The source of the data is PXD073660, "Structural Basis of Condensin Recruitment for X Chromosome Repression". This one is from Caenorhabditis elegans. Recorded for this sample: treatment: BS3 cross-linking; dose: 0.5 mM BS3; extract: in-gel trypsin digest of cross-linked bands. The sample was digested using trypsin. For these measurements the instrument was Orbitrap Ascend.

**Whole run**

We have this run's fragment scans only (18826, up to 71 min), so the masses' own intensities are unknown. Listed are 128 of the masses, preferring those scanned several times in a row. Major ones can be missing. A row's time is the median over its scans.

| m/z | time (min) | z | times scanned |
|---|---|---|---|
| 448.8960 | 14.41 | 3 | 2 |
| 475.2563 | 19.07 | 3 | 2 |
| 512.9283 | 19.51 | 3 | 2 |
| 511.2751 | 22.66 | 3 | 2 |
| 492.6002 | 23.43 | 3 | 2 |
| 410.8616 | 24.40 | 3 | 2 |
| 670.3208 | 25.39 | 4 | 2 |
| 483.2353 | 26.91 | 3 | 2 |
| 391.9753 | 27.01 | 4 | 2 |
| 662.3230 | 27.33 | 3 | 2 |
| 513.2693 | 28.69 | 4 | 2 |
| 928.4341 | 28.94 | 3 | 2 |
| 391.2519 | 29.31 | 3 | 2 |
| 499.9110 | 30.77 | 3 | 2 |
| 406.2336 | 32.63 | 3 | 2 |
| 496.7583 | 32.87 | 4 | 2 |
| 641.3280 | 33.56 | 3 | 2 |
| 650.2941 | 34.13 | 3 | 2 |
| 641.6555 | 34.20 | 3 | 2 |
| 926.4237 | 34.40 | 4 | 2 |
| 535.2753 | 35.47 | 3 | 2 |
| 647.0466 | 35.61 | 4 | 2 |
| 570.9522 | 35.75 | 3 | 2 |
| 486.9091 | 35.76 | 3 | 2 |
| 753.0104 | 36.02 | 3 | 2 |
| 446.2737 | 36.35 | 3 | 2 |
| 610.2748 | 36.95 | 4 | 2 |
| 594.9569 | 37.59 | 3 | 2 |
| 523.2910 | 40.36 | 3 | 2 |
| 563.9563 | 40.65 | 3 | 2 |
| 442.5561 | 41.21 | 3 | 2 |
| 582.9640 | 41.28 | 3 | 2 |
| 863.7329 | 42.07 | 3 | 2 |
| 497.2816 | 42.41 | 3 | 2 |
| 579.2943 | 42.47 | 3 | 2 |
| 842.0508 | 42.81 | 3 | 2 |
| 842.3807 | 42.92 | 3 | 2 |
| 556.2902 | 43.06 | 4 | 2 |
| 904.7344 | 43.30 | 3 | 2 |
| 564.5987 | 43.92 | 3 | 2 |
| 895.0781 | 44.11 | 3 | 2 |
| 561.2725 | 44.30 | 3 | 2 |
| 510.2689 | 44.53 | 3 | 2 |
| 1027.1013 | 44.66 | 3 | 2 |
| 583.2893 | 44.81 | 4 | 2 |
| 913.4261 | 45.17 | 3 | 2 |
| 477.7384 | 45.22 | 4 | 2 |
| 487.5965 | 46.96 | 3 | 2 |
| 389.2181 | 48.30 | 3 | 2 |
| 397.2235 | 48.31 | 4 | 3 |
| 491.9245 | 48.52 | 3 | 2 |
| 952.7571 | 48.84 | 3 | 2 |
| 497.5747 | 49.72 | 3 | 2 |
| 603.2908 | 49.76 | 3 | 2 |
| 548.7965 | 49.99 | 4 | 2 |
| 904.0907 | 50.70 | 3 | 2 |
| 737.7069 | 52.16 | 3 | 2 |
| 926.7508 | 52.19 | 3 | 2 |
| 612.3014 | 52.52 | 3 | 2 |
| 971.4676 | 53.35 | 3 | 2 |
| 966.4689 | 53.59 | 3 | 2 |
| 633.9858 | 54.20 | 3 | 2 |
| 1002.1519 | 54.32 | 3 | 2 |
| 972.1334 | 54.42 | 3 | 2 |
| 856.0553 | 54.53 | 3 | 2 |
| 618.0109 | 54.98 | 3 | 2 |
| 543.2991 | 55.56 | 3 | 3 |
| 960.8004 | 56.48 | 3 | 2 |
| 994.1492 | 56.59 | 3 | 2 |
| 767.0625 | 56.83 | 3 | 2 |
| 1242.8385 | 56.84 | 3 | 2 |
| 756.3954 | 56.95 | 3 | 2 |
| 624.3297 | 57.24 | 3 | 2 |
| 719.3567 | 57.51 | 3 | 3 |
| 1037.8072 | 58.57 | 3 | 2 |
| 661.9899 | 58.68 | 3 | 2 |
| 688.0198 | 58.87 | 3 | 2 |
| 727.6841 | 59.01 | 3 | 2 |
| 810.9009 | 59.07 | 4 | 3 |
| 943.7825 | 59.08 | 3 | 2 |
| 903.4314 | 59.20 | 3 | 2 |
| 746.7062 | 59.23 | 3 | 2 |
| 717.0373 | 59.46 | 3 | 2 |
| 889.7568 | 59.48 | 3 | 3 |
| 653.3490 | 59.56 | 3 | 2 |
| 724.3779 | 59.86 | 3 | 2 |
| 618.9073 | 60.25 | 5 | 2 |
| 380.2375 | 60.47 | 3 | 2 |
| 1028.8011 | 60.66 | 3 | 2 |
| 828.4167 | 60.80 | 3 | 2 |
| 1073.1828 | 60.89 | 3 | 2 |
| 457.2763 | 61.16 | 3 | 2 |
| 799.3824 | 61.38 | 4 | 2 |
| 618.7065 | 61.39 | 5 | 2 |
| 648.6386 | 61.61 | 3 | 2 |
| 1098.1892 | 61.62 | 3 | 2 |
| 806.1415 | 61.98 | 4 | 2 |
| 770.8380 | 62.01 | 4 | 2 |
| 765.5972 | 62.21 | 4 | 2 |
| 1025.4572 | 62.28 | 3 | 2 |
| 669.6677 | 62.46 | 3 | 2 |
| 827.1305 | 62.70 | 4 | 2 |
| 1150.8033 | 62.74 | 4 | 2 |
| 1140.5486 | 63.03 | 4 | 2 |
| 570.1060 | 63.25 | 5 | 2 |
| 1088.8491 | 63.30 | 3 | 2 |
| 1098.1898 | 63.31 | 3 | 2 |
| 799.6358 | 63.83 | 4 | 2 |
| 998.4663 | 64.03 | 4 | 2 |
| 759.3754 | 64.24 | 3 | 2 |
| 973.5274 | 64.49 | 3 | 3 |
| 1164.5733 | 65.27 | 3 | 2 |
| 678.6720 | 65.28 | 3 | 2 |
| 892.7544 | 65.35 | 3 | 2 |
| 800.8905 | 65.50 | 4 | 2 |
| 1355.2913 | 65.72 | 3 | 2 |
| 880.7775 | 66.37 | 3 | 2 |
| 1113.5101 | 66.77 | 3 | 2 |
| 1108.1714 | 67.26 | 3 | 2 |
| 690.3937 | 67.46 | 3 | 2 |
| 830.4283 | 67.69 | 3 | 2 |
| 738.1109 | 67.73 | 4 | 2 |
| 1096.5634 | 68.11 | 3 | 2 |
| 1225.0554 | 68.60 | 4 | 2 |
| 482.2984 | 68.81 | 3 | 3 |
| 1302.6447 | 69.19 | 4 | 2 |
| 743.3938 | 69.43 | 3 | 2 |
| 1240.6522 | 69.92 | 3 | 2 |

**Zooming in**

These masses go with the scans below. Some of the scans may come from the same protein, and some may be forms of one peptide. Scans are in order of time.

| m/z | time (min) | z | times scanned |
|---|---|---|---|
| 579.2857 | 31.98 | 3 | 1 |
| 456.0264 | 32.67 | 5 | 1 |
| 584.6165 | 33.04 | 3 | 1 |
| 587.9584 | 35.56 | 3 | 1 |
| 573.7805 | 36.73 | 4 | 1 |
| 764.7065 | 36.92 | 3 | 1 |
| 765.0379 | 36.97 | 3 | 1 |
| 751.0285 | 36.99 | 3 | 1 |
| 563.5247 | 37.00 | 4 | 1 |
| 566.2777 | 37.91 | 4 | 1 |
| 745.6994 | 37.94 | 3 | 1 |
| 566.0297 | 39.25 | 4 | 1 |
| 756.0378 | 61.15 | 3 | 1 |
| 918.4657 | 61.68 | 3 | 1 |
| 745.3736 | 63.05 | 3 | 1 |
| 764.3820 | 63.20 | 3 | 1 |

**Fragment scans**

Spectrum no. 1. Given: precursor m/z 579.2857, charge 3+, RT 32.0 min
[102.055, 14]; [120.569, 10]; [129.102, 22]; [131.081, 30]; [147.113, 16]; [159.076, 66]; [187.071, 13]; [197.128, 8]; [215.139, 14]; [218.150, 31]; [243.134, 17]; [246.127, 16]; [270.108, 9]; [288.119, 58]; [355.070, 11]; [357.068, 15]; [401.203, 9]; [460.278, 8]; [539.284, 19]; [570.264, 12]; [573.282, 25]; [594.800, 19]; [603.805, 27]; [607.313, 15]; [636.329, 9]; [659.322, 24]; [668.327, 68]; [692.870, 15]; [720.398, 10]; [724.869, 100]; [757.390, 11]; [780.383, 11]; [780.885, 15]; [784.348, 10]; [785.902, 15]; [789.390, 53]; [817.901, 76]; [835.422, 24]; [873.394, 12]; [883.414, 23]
Suggested sequence: TGELEENKDIM(+15.99)LEAK
Estimated confidence: 99%
From: Chromosome condensation protein dpy-27 (dpy-27, P48996)
Annotation: Imm-E = 102.055 | y1-H2O+ = 129.102 | a2+ = 131.081 | y1+ = 147.113 | b2+ = 159.076 | int GE = 187.071 | int EL-CO = 215.139 | y2+ = 218.150 | int EL = 243.134 | b3-H2O+ = 270.108 | b3+ = 288.119 | b4+ = 401.203 | y4+ = 460.278 | y9++ = 539.284 | prec-H2O+++ = 573.282 | y10-H2O++ = 594.800 | y10++ = 603.805 | y5+ = 607.313 | y11-CH4SO++ = 636.329 | y11-H2O++ = 659.322 | y11++ = 668.327 | y12-CH4SO++ = 692.870 | y6+ = 720.398 | y12++ = 724.869 | y13-CH4SO++ = 757.390 | y13-H2O++ = 780.383 | y13-H2O++ 13C = 780.885 | y14-CH4SO++ = 785.902 | y13++ = 789.390 | y14++ = 817.901 | y7+ = 835.422 | b8-H2O+ = 883.414

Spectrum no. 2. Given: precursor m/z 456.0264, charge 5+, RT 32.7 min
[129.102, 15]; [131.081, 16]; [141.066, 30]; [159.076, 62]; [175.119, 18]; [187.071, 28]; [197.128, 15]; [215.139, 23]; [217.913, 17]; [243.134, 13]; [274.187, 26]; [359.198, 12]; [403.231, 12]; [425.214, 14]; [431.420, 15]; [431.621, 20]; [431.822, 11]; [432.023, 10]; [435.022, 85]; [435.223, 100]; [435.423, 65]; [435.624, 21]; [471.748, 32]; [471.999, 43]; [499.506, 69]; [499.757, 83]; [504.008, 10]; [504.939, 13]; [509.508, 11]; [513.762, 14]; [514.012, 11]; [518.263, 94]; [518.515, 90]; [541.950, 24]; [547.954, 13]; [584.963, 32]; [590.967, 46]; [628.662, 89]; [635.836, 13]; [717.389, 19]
Suggested sequence: no peptide assigned

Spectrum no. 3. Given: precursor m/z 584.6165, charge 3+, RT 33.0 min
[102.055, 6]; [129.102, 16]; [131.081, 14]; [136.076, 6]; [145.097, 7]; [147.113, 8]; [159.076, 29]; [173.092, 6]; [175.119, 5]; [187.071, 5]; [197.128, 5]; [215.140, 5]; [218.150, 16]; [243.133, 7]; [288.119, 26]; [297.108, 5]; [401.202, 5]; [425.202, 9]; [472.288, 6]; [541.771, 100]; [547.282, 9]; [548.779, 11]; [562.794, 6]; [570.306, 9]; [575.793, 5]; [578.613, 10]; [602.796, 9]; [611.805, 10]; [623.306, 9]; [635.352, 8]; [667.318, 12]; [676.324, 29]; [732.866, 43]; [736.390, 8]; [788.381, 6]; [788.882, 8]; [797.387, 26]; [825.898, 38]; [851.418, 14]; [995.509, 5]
Against scan 1, the neutral mass is about 15.99 Da heavier. The peaks in common include that scan's b2+, b3+, b4+, y1+ and y2+. Moved by the same mass, divided by the ion's charge: that scan's y5+ to 623.306, y6+ to 736.390, y7+ to 851.418, y9++ to 547.282, y10++ to 611.805.
Suggested sequence: TGELEENKDIM(+31.99)LEAK
Estimated confidence: 85%
From: Chromosome condensation protein dpy-27 (dpy-27, P48996)
Annotation: Imm-E = 102.055 | y1-H2O+ = 129.102 | a2+ = 131.081 | y1+ = 147.113 | b2+ = 159.076 | int GE = 187.071 | int EL-CO = 215.140 | y2+ = 218.150 | int EL = 243.133 | b3+ = 288.119 | b4+ = 401.202 | y9++ = 547.282 | prec-H2O+++ = 578.613 | y10-H2O++ = 602.796 | y10++ = 611.805 | y5+ = 623.306 | y11-H2O++ = 667.318 | y11++ = 676.324 | y12++ = 732.866 | y6+ = 736.390 | y13-H2O++ = 788.381 | y13-H2O++ 13C = 788.882 | y13++ = 797.387 | y14++ = 825.898 | y7+ = 851.418

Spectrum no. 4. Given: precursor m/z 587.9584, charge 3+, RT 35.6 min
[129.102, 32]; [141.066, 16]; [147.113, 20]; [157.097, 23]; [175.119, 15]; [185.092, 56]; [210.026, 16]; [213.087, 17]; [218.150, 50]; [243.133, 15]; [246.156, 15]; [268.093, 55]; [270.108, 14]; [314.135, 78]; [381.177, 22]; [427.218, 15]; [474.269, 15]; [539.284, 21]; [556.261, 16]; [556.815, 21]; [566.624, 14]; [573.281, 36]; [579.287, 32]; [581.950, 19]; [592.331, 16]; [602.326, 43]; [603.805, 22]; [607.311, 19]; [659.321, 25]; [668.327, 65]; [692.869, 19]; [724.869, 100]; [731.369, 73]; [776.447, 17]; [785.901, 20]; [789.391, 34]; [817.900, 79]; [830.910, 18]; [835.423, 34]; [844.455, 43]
Relative to scan 1, the neutral mass is about 26.02 Da heavier. Shared peaks include scan 1's y5+, y7+, y9++, y10++, y11++, y12++, y13++ and y14++. Shifted by that mass: that scan's b2+ to 185.092, b3+ to 314.135, b4+ to 427.218.
Suggested sequence: (+26.02)-TGELEENKDIM(+15.99)LEAK
Estimated confidence: 85%
From: Chromosome condensation protein dpy-27 (dpy-27, P48996)
Annotation: y1-H2O+ = 129.102 | y1+ = 147.113 | a2+ = 157.097 | b2+ = 185.092 | y2+ = 218.150 | int EL = 243.133 | b3+ = 314.135 | b4+ = 427.218 | y9++ = 539.284 | b5+ = 556.261 | prec-CH4SO+++ = 566.624 | prec-H2O+++ = 581.950 | y10++ = 603.805 | y5+ = 607.311 | y11-H2O++ = 659.321 | y11++ = 668.327 | y12-CH4SO++ = 692.869 | y12++ = 724.869 | y14-CH4SO++ = 785.901 | y13++ = 789.391 | y14++ = 817.900 | y7+ = 835.423

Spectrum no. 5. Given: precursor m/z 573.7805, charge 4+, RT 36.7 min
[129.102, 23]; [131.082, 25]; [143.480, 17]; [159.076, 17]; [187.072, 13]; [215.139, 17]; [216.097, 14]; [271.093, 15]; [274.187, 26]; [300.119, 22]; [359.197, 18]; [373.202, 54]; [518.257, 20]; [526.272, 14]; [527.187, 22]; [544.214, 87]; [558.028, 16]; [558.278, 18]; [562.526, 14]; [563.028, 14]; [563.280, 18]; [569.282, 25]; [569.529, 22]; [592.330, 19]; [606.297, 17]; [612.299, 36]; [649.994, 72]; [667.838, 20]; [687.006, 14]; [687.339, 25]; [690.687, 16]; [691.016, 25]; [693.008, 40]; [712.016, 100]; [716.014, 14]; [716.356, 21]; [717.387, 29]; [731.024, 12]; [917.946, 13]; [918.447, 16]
Suggested sequence: (+57.02)-TGELEENKDIM(+15.99)LEAKDEVR
Estimated confidence: 60%
Not ruled out: TGE(+57.02)LEENKDIM(+15.99)LEAKDEVR, 15%; TGELEENK(+57.02)DIM(+15.99)LEAKDEVR, 5%
The doubt is over which residue is modified.
From: Chromosome condensation protein dpy-27 (dpy-27, P48996), if the peptide is right
Annotation for the leading candidate: a1+ = 131.082 | b1+ = 159.076 | int GE = 187.072 | b2+ = 216.097 | y2+ = 274.187 | y6++ = 359.197 | y4+ = 518.257 | y13+++ = 526.272 | y14+++ = 569.282 | prec-NH3++++ = 569.529 | y15+++ = 612.299 | y16+++ = 649.994 | y11++ = 667.838 | y17+++ = 693.008 | y18+++ = 712.016 | y6+ = 717.387 | y15++ = 917.946 | y15++ 13C = 918.447

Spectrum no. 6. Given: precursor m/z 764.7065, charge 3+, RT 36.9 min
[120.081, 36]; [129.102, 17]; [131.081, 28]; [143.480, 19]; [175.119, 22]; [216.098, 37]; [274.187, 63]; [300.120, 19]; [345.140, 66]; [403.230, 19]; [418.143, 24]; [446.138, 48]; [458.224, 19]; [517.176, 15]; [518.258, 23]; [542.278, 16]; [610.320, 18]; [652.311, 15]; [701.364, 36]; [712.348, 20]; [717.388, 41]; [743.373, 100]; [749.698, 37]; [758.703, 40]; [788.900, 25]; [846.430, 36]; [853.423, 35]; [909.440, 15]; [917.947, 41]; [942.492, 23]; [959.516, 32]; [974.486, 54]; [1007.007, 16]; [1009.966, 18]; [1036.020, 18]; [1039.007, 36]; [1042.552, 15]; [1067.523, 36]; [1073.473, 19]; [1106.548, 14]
Suggested sequence: (+57.02)-TGELEENKDIM(+15.99)LEAKDEVR
Estimated confidence: 80%
From: Chromosome condensation protein dpy-27 (dpy-27, P48996), if the peptide is right
Annotation: a1+ = 131.081 | y1+ = 175.119 | b2+ = 216.098 | y2+ = 274.187 | b3+ = 345.140 | y3+ = 403.230 | b4+ = 458.224 | y4+ = 518.258 | y10++ = 610.320 | y6+ = 717.388 | prec-CH4SO+++ = 743.373 | prec-H2O+++ = 758.703 | y13++ = 788.900 | y7+ = 846.430 | y14++ = 853.423 | y15-NH3++ = 909.440 | y15++ = 917.947 | y8-NH3+ = 942.492 | y8+ = 959.516 | y16++ = 974.486 | y17-CH4SO++ = 1007.007 | b17++ = 1009.966 | y17++ = 1039.007 | y9-CH4SO+ = 1042.552 | y18++ = 1067.523 | b9+ = 1073.473 | y9+ = 1106.548

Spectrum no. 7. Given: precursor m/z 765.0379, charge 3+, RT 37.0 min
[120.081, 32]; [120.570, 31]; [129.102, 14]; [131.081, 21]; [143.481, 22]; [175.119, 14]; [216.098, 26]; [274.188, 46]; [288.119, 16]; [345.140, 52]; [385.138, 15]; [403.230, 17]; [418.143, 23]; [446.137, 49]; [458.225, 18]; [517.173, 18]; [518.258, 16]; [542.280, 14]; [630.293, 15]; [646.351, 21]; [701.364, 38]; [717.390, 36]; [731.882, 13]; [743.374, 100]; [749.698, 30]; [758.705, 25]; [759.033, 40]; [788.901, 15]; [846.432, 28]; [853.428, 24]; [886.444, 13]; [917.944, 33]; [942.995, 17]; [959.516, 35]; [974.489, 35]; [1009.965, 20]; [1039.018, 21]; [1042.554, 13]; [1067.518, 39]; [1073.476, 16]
Suggested sequence: unassigned

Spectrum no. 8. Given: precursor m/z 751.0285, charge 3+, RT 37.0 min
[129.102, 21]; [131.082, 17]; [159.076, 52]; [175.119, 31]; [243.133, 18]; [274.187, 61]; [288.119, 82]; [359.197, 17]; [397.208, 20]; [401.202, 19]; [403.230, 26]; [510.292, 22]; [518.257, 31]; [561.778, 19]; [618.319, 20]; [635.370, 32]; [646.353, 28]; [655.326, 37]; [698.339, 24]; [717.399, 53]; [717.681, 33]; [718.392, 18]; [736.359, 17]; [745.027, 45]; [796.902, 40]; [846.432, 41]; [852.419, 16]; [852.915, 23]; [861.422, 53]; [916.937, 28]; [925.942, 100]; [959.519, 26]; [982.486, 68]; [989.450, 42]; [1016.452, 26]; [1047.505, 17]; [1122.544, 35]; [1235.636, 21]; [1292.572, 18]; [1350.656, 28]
Relative to scan 3, this peptide measures about 499.24 Da heavier. The peaks in common include that scan's b2+, b3+ and b4+. Moved by the same mass, divided by the ion's charge: that scan's y1+ to 646.353 (y5+ here), y5+ to 1122.544 (y9+ here), y6+ to 1235.636 (y10+ here), y7+ to 1350.656 (y11+ here), y9++ to 796.902 (y13++ here).
Suggested sequence: TGELEENKDIM(+31.99)LEAKDEVR
Estimated confidence: 90%
From: Chromosome condensation protein dpy-27 (dpy-27, P48996)
Annotation: a2+ = 131.082 | b2+ = 159.076 | y1+ = 175.119 | int EL = 243.133 | y2+ = 274.187 | b3+ = 288.119 | y6++ = 359.197 | b4+ = 401.202 | y3+ = 403.230 | y4+ = 518.257 | y9++ = 561.778 | y10++ = 618.319 | y5+ = 646.353 | y16+++ = 655.326 | y17+++ = 698.339 | prec-H2O+++ = 745.027 | y13++ = 796.902 | y7+ = 846.432 | y14-H2O++ = 852.419 | y14-NH3++ = 852.915 | y14++ = 861.422 | y15-H2O++ = 916.937 | y15++ = 925.942 | y8+ = 959.519 | y16++ = 982.486 | b17++ = 989.450 | b9+ = 1016.452 | y9+ = 1122.544 | y10+ = 1235.636 | b11+ = 1292.572 | y11+ = 1350.656

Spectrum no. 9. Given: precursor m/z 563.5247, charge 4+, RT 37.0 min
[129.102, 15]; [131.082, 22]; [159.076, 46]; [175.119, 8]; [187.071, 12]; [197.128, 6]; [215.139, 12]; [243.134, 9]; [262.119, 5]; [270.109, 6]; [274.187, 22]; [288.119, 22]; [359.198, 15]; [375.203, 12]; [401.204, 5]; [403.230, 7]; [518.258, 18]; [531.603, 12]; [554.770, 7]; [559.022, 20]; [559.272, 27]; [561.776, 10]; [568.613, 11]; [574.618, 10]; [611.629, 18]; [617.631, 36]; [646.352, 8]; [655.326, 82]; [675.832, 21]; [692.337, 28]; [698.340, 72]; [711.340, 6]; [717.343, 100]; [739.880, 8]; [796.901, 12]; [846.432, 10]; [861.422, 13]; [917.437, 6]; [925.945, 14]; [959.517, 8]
Same neutral mass as scan 8, at another charge and at about the same time. Shared peaks include that scan's y7+, y8+, y9++, y13++, y14++, y15++, y16+++ and y17+++.
Suggested sequence: TGELEENKDIM(+31.99)LEAKDEVR
Estimated confidence: 90%
From: Chromosome condensation protein dpy-27 (dpy-27, P48996)
Annotation: a2+ = 131.082 | b2+ = 159.076 | y1+ = 175.119 | int GE = 187.071 | int EL-CO = 215.139 | int EL = 243.134 | b3-H2O+ = 270.109 | y2+ = 274.187 | b3+ = 288.119 | y6++ = 359.198 | b4+ = 401.204 | y3+ = 403.230 | y4+ = 518.258 | y13+++ = 531.603 | prec-H2O++++ = 559.022 | prec-NH3++++ = 559.272 | y9++ = 561.776 | y14+++ = 574.618 | y15+++ = 617.631 | y5+ = 646.352 | y16+++ = 655.326 | y11++ = 675.832 | y17+++ = 698.340 | y18+++ = 717.343 | y12++ = 739.880 | y13++ = 796.901 | y7+ = 846.432 | y14++ = 861.422 | y15-NH3++ = 917.437 | y15++ = 925.945 | y8+ = 959.517

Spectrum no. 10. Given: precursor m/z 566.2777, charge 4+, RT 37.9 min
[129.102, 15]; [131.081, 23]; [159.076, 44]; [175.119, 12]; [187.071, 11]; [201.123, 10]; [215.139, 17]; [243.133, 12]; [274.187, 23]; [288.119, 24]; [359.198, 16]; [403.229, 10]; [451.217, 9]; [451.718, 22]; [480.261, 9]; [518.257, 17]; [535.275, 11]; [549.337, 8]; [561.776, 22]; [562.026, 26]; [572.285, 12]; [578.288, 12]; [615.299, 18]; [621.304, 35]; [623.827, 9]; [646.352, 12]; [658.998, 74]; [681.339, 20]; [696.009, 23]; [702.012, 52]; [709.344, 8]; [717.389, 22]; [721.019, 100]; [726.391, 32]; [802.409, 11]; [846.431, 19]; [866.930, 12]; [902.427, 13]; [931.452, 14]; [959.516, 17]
Suggested sequence: no reliable match

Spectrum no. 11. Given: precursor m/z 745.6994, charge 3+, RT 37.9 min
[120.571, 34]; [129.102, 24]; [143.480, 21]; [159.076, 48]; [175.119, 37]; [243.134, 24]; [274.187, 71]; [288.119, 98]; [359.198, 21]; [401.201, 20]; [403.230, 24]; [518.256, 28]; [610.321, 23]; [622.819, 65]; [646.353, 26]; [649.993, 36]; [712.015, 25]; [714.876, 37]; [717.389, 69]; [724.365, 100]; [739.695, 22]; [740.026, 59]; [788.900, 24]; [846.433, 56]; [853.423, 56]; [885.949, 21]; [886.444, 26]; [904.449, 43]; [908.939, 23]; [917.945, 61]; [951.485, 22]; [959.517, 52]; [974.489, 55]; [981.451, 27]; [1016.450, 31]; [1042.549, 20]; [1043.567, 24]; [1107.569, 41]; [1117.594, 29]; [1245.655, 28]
Compared with scan 1, the neutral mass is about 499.24 Da heavier. Shared peaks include that scan's b2+, b3+ and b4+. Moved by the same mass, divided by the ion's charge: that scan's y1+ to 646.353 (y5+ here), y2+ to 717.389 (y6+ here), y4+ to 959.517 (y8+ here), y9++ to 788.900 (y13++ here), y10++ to 853.423 (y14++ here).
Suggested sequence: TGELEENKDIM(+15.99)LEAKDEVR
Estimated confidence: 99%
From: Chromosome condensation protein dpy-27 (dpy-27, P48996)
Annotation: b2+ = 159.076 | y1+ = 175.119 | int EL = 243.134 | y2+ = 274.187 | b3+ = 288.119 | y6++ = 359.198 | b4+ = 401.201 | y3+ = 403.230 | y4+ = 518.256 | y10++ = 610.321 | y5+ = 646.353 | y16+++ = 649.993 | y18+++ = 712.015 | y6+ = 717.389 | prec-CH4SO+++ = 724.365 | prec-H2O+++ = 739.695 | prec-NH3+++ = 740.026 | y13++ = 788.900 | y7+ = 846.433 | y14++ = 853.423 | y15-CH4SO++ = 885.949 | y15-CH4SO++ 13C = 886.444 | y15-H2O++ = 908.939 | y15++ = 917.945 | y8+ = 959.517 | y16++ = 974.489 | b17++ = 981.451 | b9+ = 1016.450 | y9-CH4SO+ = 1042.549

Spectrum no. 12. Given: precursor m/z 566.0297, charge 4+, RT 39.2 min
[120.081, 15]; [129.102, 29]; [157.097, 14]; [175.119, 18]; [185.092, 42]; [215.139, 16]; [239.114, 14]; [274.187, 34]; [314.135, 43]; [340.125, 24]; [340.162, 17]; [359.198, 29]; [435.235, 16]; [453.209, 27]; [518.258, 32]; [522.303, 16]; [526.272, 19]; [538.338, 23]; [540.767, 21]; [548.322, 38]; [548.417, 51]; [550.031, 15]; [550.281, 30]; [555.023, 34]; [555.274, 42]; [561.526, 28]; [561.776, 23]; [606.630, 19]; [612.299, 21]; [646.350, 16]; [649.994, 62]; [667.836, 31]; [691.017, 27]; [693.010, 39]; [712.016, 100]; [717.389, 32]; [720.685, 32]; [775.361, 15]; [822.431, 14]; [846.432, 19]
Against scan 11, this peptide measures about 26.01 Da heavier. The peaks in common include scan 11's y2+, y4+, y5+, y6+, y6++, y7+, y16+++ and y18+++. Shifted by that mass: scan 11's b2+ to 185.092, b3+ to 314.135.
Suggested sequence: (+26.02)-TGELEENKDIM(+15.99)LEAKDEVR
Estimated confidence: 85%
From: Chromosome condensation protein dpy-27 (dpy-27, P48996)
Annotation: a2+ = 157.097 | y1+ = 175.119 | b2+ = 185.092 | y2+ = 274.187 | b3+ = 314.135 | y6++ = 359.198 | y4+ = 518.258 | y13+++ = 526.272 | prec-CH4SO++++ = 550.031 | prec-CH4SO++++ 13C = 550.281 | prec-H2O++++ = 561.526 | prec-NH3++++ = 561.776 | y15+++ = 612.299 | y5+ = 646.350 | y16+++ = 649.994 | y11++ = 667.836 | y17+++ = 693.010 | y18+++ = 712.016 | y6+ = 717.389 | y7+ = 846.432

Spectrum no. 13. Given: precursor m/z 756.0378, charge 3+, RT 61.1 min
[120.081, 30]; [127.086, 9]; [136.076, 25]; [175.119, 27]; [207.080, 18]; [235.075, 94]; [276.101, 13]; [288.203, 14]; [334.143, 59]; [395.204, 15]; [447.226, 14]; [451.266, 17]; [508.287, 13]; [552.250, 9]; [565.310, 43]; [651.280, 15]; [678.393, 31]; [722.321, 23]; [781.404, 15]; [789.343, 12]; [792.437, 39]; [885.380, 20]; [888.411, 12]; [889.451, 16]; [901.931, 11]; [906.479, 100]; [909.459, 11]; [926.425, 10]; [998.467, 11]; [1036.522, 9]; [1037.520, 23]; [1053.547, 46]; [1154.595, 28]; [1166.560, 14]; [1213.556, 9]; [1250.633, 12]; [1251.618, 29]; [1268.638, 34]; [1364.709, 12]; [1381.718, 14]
Suggested sequence: AM(+31.99)VIGM(+15.99)AYLNTFNNLNYLR
Estimated confidence: 85%
From: Chromosome condensation protein dpy-27 (dpy-27, P48996)
Annotation: Imm-F = 120.081 | Imm-Y = 136.076 | y1+ = 175.119 | a2+ = 207.080 | b2+ = 235.075 | int GM(+15.99)A = 276.101 | y2+ = 288.203 | b3+ = 334.143 | b4+ = 447.226 | y3+ = 451.266 | y4+ = 565.310 | b6+ = 651.280 | y5+ = 678.393 | b7+ = 722.321 | y6+ = 792.437 | b8+ = 885.380 | y7-NH3+ = 889.451 | y15-NH3++ = 901.931 | y7+ = 906.479 | b9+ = 998.467 | y8-NH3+ = 1036.522 | y8+ = 1053.547 | y9+ = 1154.595 | b11+ = 1213.556 | y10-H2O+ = 1250.633 | y10-NH3+ = 1251.618 | y10+ = 1268.638 | y11+ = 1381.718

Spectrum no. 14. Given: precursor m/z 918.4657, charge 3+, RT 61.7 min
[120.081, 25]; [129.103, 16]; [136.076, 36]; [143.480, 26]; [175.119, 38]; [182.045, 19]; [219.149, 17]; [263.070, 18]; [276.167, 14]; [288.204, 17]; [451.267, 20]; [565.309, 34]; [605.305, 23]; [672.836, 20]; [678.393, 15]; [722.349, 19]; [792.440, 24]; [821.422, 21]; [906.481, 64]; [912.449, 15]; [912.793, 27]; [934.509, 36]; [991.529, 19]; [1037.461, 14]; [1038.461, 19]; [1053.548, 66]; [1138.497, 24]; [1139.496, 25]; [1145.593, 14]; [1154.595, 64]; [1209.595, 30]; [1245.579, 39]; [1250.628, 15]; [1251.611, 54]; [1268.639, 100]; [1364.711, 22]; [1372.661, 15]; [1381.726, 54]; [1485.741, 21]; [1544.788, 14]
Relative to scan 13, the neutral mass is about 487.28 Da heavier. Recurring here: that scan's y4+, y5+, y6+, y7+, y8+, y9+, y10+ and y11+. Shifted by that mass: scan 13's b2+ to 722.349 (b6+ here), b3+ to 821.422 (b7+ here), b4+ to 934.509 (b8+ here), b7+ to 1209.595 (b11+ here), b8+ to 1372.661 (b12+ here).
Suggested sequence: VFEKAM(+15.99)VIGM(+15.99)AYLNTFNNLNYLR
Estimated confidence: 99%
From: Chromosome condensation protein dpy-27 (dpy-27, P48996)
Annotation: Imm-F = 120.081 | Imm-Y = 136.076 | y1+ = 175.119 | a2+ = 219.149 | y2+ = 288.204 | y3+ = 451.267 | y4+ = 565.309 | b11++ = 605.305 | y5+ = 678.393 | b6+ = 722.349 | y6+ = 792.440 | b7+ = 821.422 | y7+ = 906.481 | prec-NH3+++ = 912.793 | b8+ = 934.509 | b9+ = 991.529 | y8+ = 1053.548 | y9+ = 1154.595 | b11+ = 1209.595 | y10-H2O+ = 1250.628 | y10-NH3+ = 1251.611 | y10+ = 1268.639 | b12+ = 1372.661 | y11+ = 1381.726 | b13+ = 1485.741 | y12+ = 1544.788

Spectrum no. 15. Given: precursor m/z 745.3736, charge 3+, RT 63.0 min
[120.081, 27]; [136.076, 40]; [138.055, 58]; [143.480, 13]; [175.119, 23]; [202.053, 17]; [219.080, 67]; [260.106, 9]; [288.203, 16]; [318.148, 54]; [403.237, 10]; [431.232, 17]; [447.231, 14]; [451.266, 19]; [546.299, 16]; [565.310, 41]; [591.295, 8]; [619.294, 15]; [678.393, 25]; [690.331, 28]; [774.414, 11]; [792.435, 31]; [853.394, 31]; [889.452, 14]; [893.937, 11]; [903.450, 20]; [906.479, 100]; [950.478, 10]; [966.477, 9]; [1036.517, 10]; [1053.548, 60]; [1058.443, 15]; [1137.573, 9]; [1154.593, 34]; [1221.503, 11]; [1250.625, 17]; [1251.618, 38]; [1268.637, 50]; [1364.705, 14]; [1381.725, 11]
Against scan 13, the neutral mass is about 31.99 Da lighter. Shared peaks include that scan's y4+, y5+, y6+, y7+, y8+, y9+, y10+ and y11+. Moved by the same mass: that scan's b6+ to 619.294, b7+ to 690.331, b8+ to 853.394, b9+ to 966.477.
Suggested sequence: AM(+15.99)VIGMAYLNTFNNLNYLR
Estimated confidence: 99%
From: Chromosome condensation protein dpy-27 (dpy-27, P48996)
Annotation: Imm-F = 120.081 | Imm-Y = 136.076 | y1+ = 175.119 | b2+ = 219.080 | int GMA = 260.106 | y2+ = 288.203 | b3+ = 318.148 | a4+ = 403.237 | b4+ = 431.232 | y3+ = 451.266 | y4+ = 565.310 | a6+ = 591.295 | b6+ = 619.294 | y5+ = 678.393 | b7+ = 690.331 | y6+ = 792.435 | b8+ = 853.394 | y7-NH3+ = 889.452 | y15-NH3++ = 893.937 | y7+ = 906.479 | y16-NH3++ = 950.478 | b9+ = 966.477 | y8-NH3+ = 1036.517 | y8+ = 1053.548 | y9-NH3+ = 1137.573 | y9+ = 1154.593 | y10-H2O+ = 1250.625 | y10-NH3+ = 1251.618 | y10+ = 1268.637 | y11-NH3+ = 1364.705 | y11+ = 1381.725

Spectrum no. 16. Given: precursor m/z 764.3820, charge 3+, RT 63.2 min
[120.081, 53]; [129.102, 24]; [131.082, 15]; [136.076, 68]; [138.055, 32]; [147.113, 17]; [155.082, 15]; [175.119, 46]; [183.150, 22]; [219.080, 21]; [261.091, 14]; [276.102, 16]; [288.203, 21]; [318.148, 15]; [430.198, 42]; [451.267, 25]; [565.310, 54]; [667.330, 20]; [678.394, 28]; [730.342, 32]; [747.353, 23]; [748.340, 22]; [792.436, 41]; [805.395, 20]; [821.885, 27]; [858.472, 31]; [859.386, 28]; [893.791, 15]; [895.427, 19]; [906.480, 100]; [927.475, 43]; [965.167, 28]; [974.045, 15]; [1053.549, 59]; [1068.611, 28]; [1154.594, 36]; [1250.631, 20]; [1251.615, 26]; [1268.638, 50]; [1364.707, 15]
Suggested sequence: AM(+15.99)VIGM(+57.02)AYLNTFNNLNYLR
Estimated confidence: 45%
From: Chromosome condensation protein dpy-27 (dpy-27, P48996), if the peptide is right
Annotation: Imm-F = 120.081 | Imm-Y = 136.076 | b2-CH4SO+ = 155.082 | y1+ = 175.119 | b2+ = 219.080 | y2+ = 288.203 | b3+ = 318.148 | y3+ = 451.267 | y4+ = 565.310 | y5+ = 678.394 | b7+ = 747.353 | y6+ = 792.436 | y7+ = 906.480 | y8+ = 1053.549 | y9+ = 1154.594 | y10-H2O+ = 1250.631 | y10-NH3+ = 1251.615 | y10+ = 1268.638 | y11-NH3+ = 1364.707

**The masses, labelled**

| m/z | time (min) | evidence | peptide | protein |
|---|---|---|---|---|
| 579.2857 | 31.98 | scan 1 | TGELEENKDIM(+15.99)LEAK | dpy-27 |
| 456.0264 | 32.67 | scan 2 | no label | - |
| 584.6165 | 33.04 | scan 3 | TGELEENKDIM(+31.99)LEAK | dpy-27 |
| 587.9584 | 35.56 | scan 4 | (+26.02)-TGELEENKDIM(+15.99)LEAK | dpy-27 |
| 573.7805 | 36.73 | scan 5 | (+57.02)-TGELEENKDIM(+15.99)LEAKDEVR (uncertain) | dpy-27, if the peptide is right |
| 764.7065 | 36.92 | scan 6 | (+57.02)-TGELEENKDIM(+15.99)LEAKDEVR (uncertain) | dpy-27, if the peptide is right |
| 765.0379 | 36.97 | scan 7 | no label | - |
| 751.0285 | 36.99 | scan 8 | TGELEENKDIM(+31.99)LEAKDEVR | dpy-27 |
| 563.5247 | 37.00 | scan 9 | TGELEENKDIM(+31.99)LEAKDEVR | dpy-27 |
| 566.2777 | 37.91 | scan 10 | no label | - |
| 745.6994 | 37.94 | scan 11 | TGELEENKDIM(+15.99)LEAKDEVR | dpy-27 |
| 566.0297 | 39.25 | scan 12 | (+26.02)-TGELEENKDIM(+15.99)LEAKDEVR | dpy-27 |
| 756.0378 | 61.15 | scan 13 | AM(+31.99)VIGM(+15.99)AYLNTFNNLNYLR | dpy-27 |
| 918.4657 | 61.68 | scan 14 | VFEKAM(+15.99)VIGM(+15.99)AYLNTFNNLNYLR | dpy-27 |
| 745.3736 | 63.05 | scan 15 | AM(+15.99)VIGMAYLNTFNNLNYLR | dpy-27 |
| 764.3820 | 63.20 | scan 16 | AM(+15.99)VIGM(+57.02)AYLNTFNNLNYLR (only a guess) | dpy-27, if the peptide is right |

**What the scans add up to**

- Scans 1, 3, 4, 8, 9, 11, 12, 13, 14 and 15: 4 peptides of Chromosome condensation protein dpy-27 (dpy-27, P48996). These scans cover residues 306-328 and 354-372 of its 1469 residues. Scans 5, 6 and 16 may belong here too.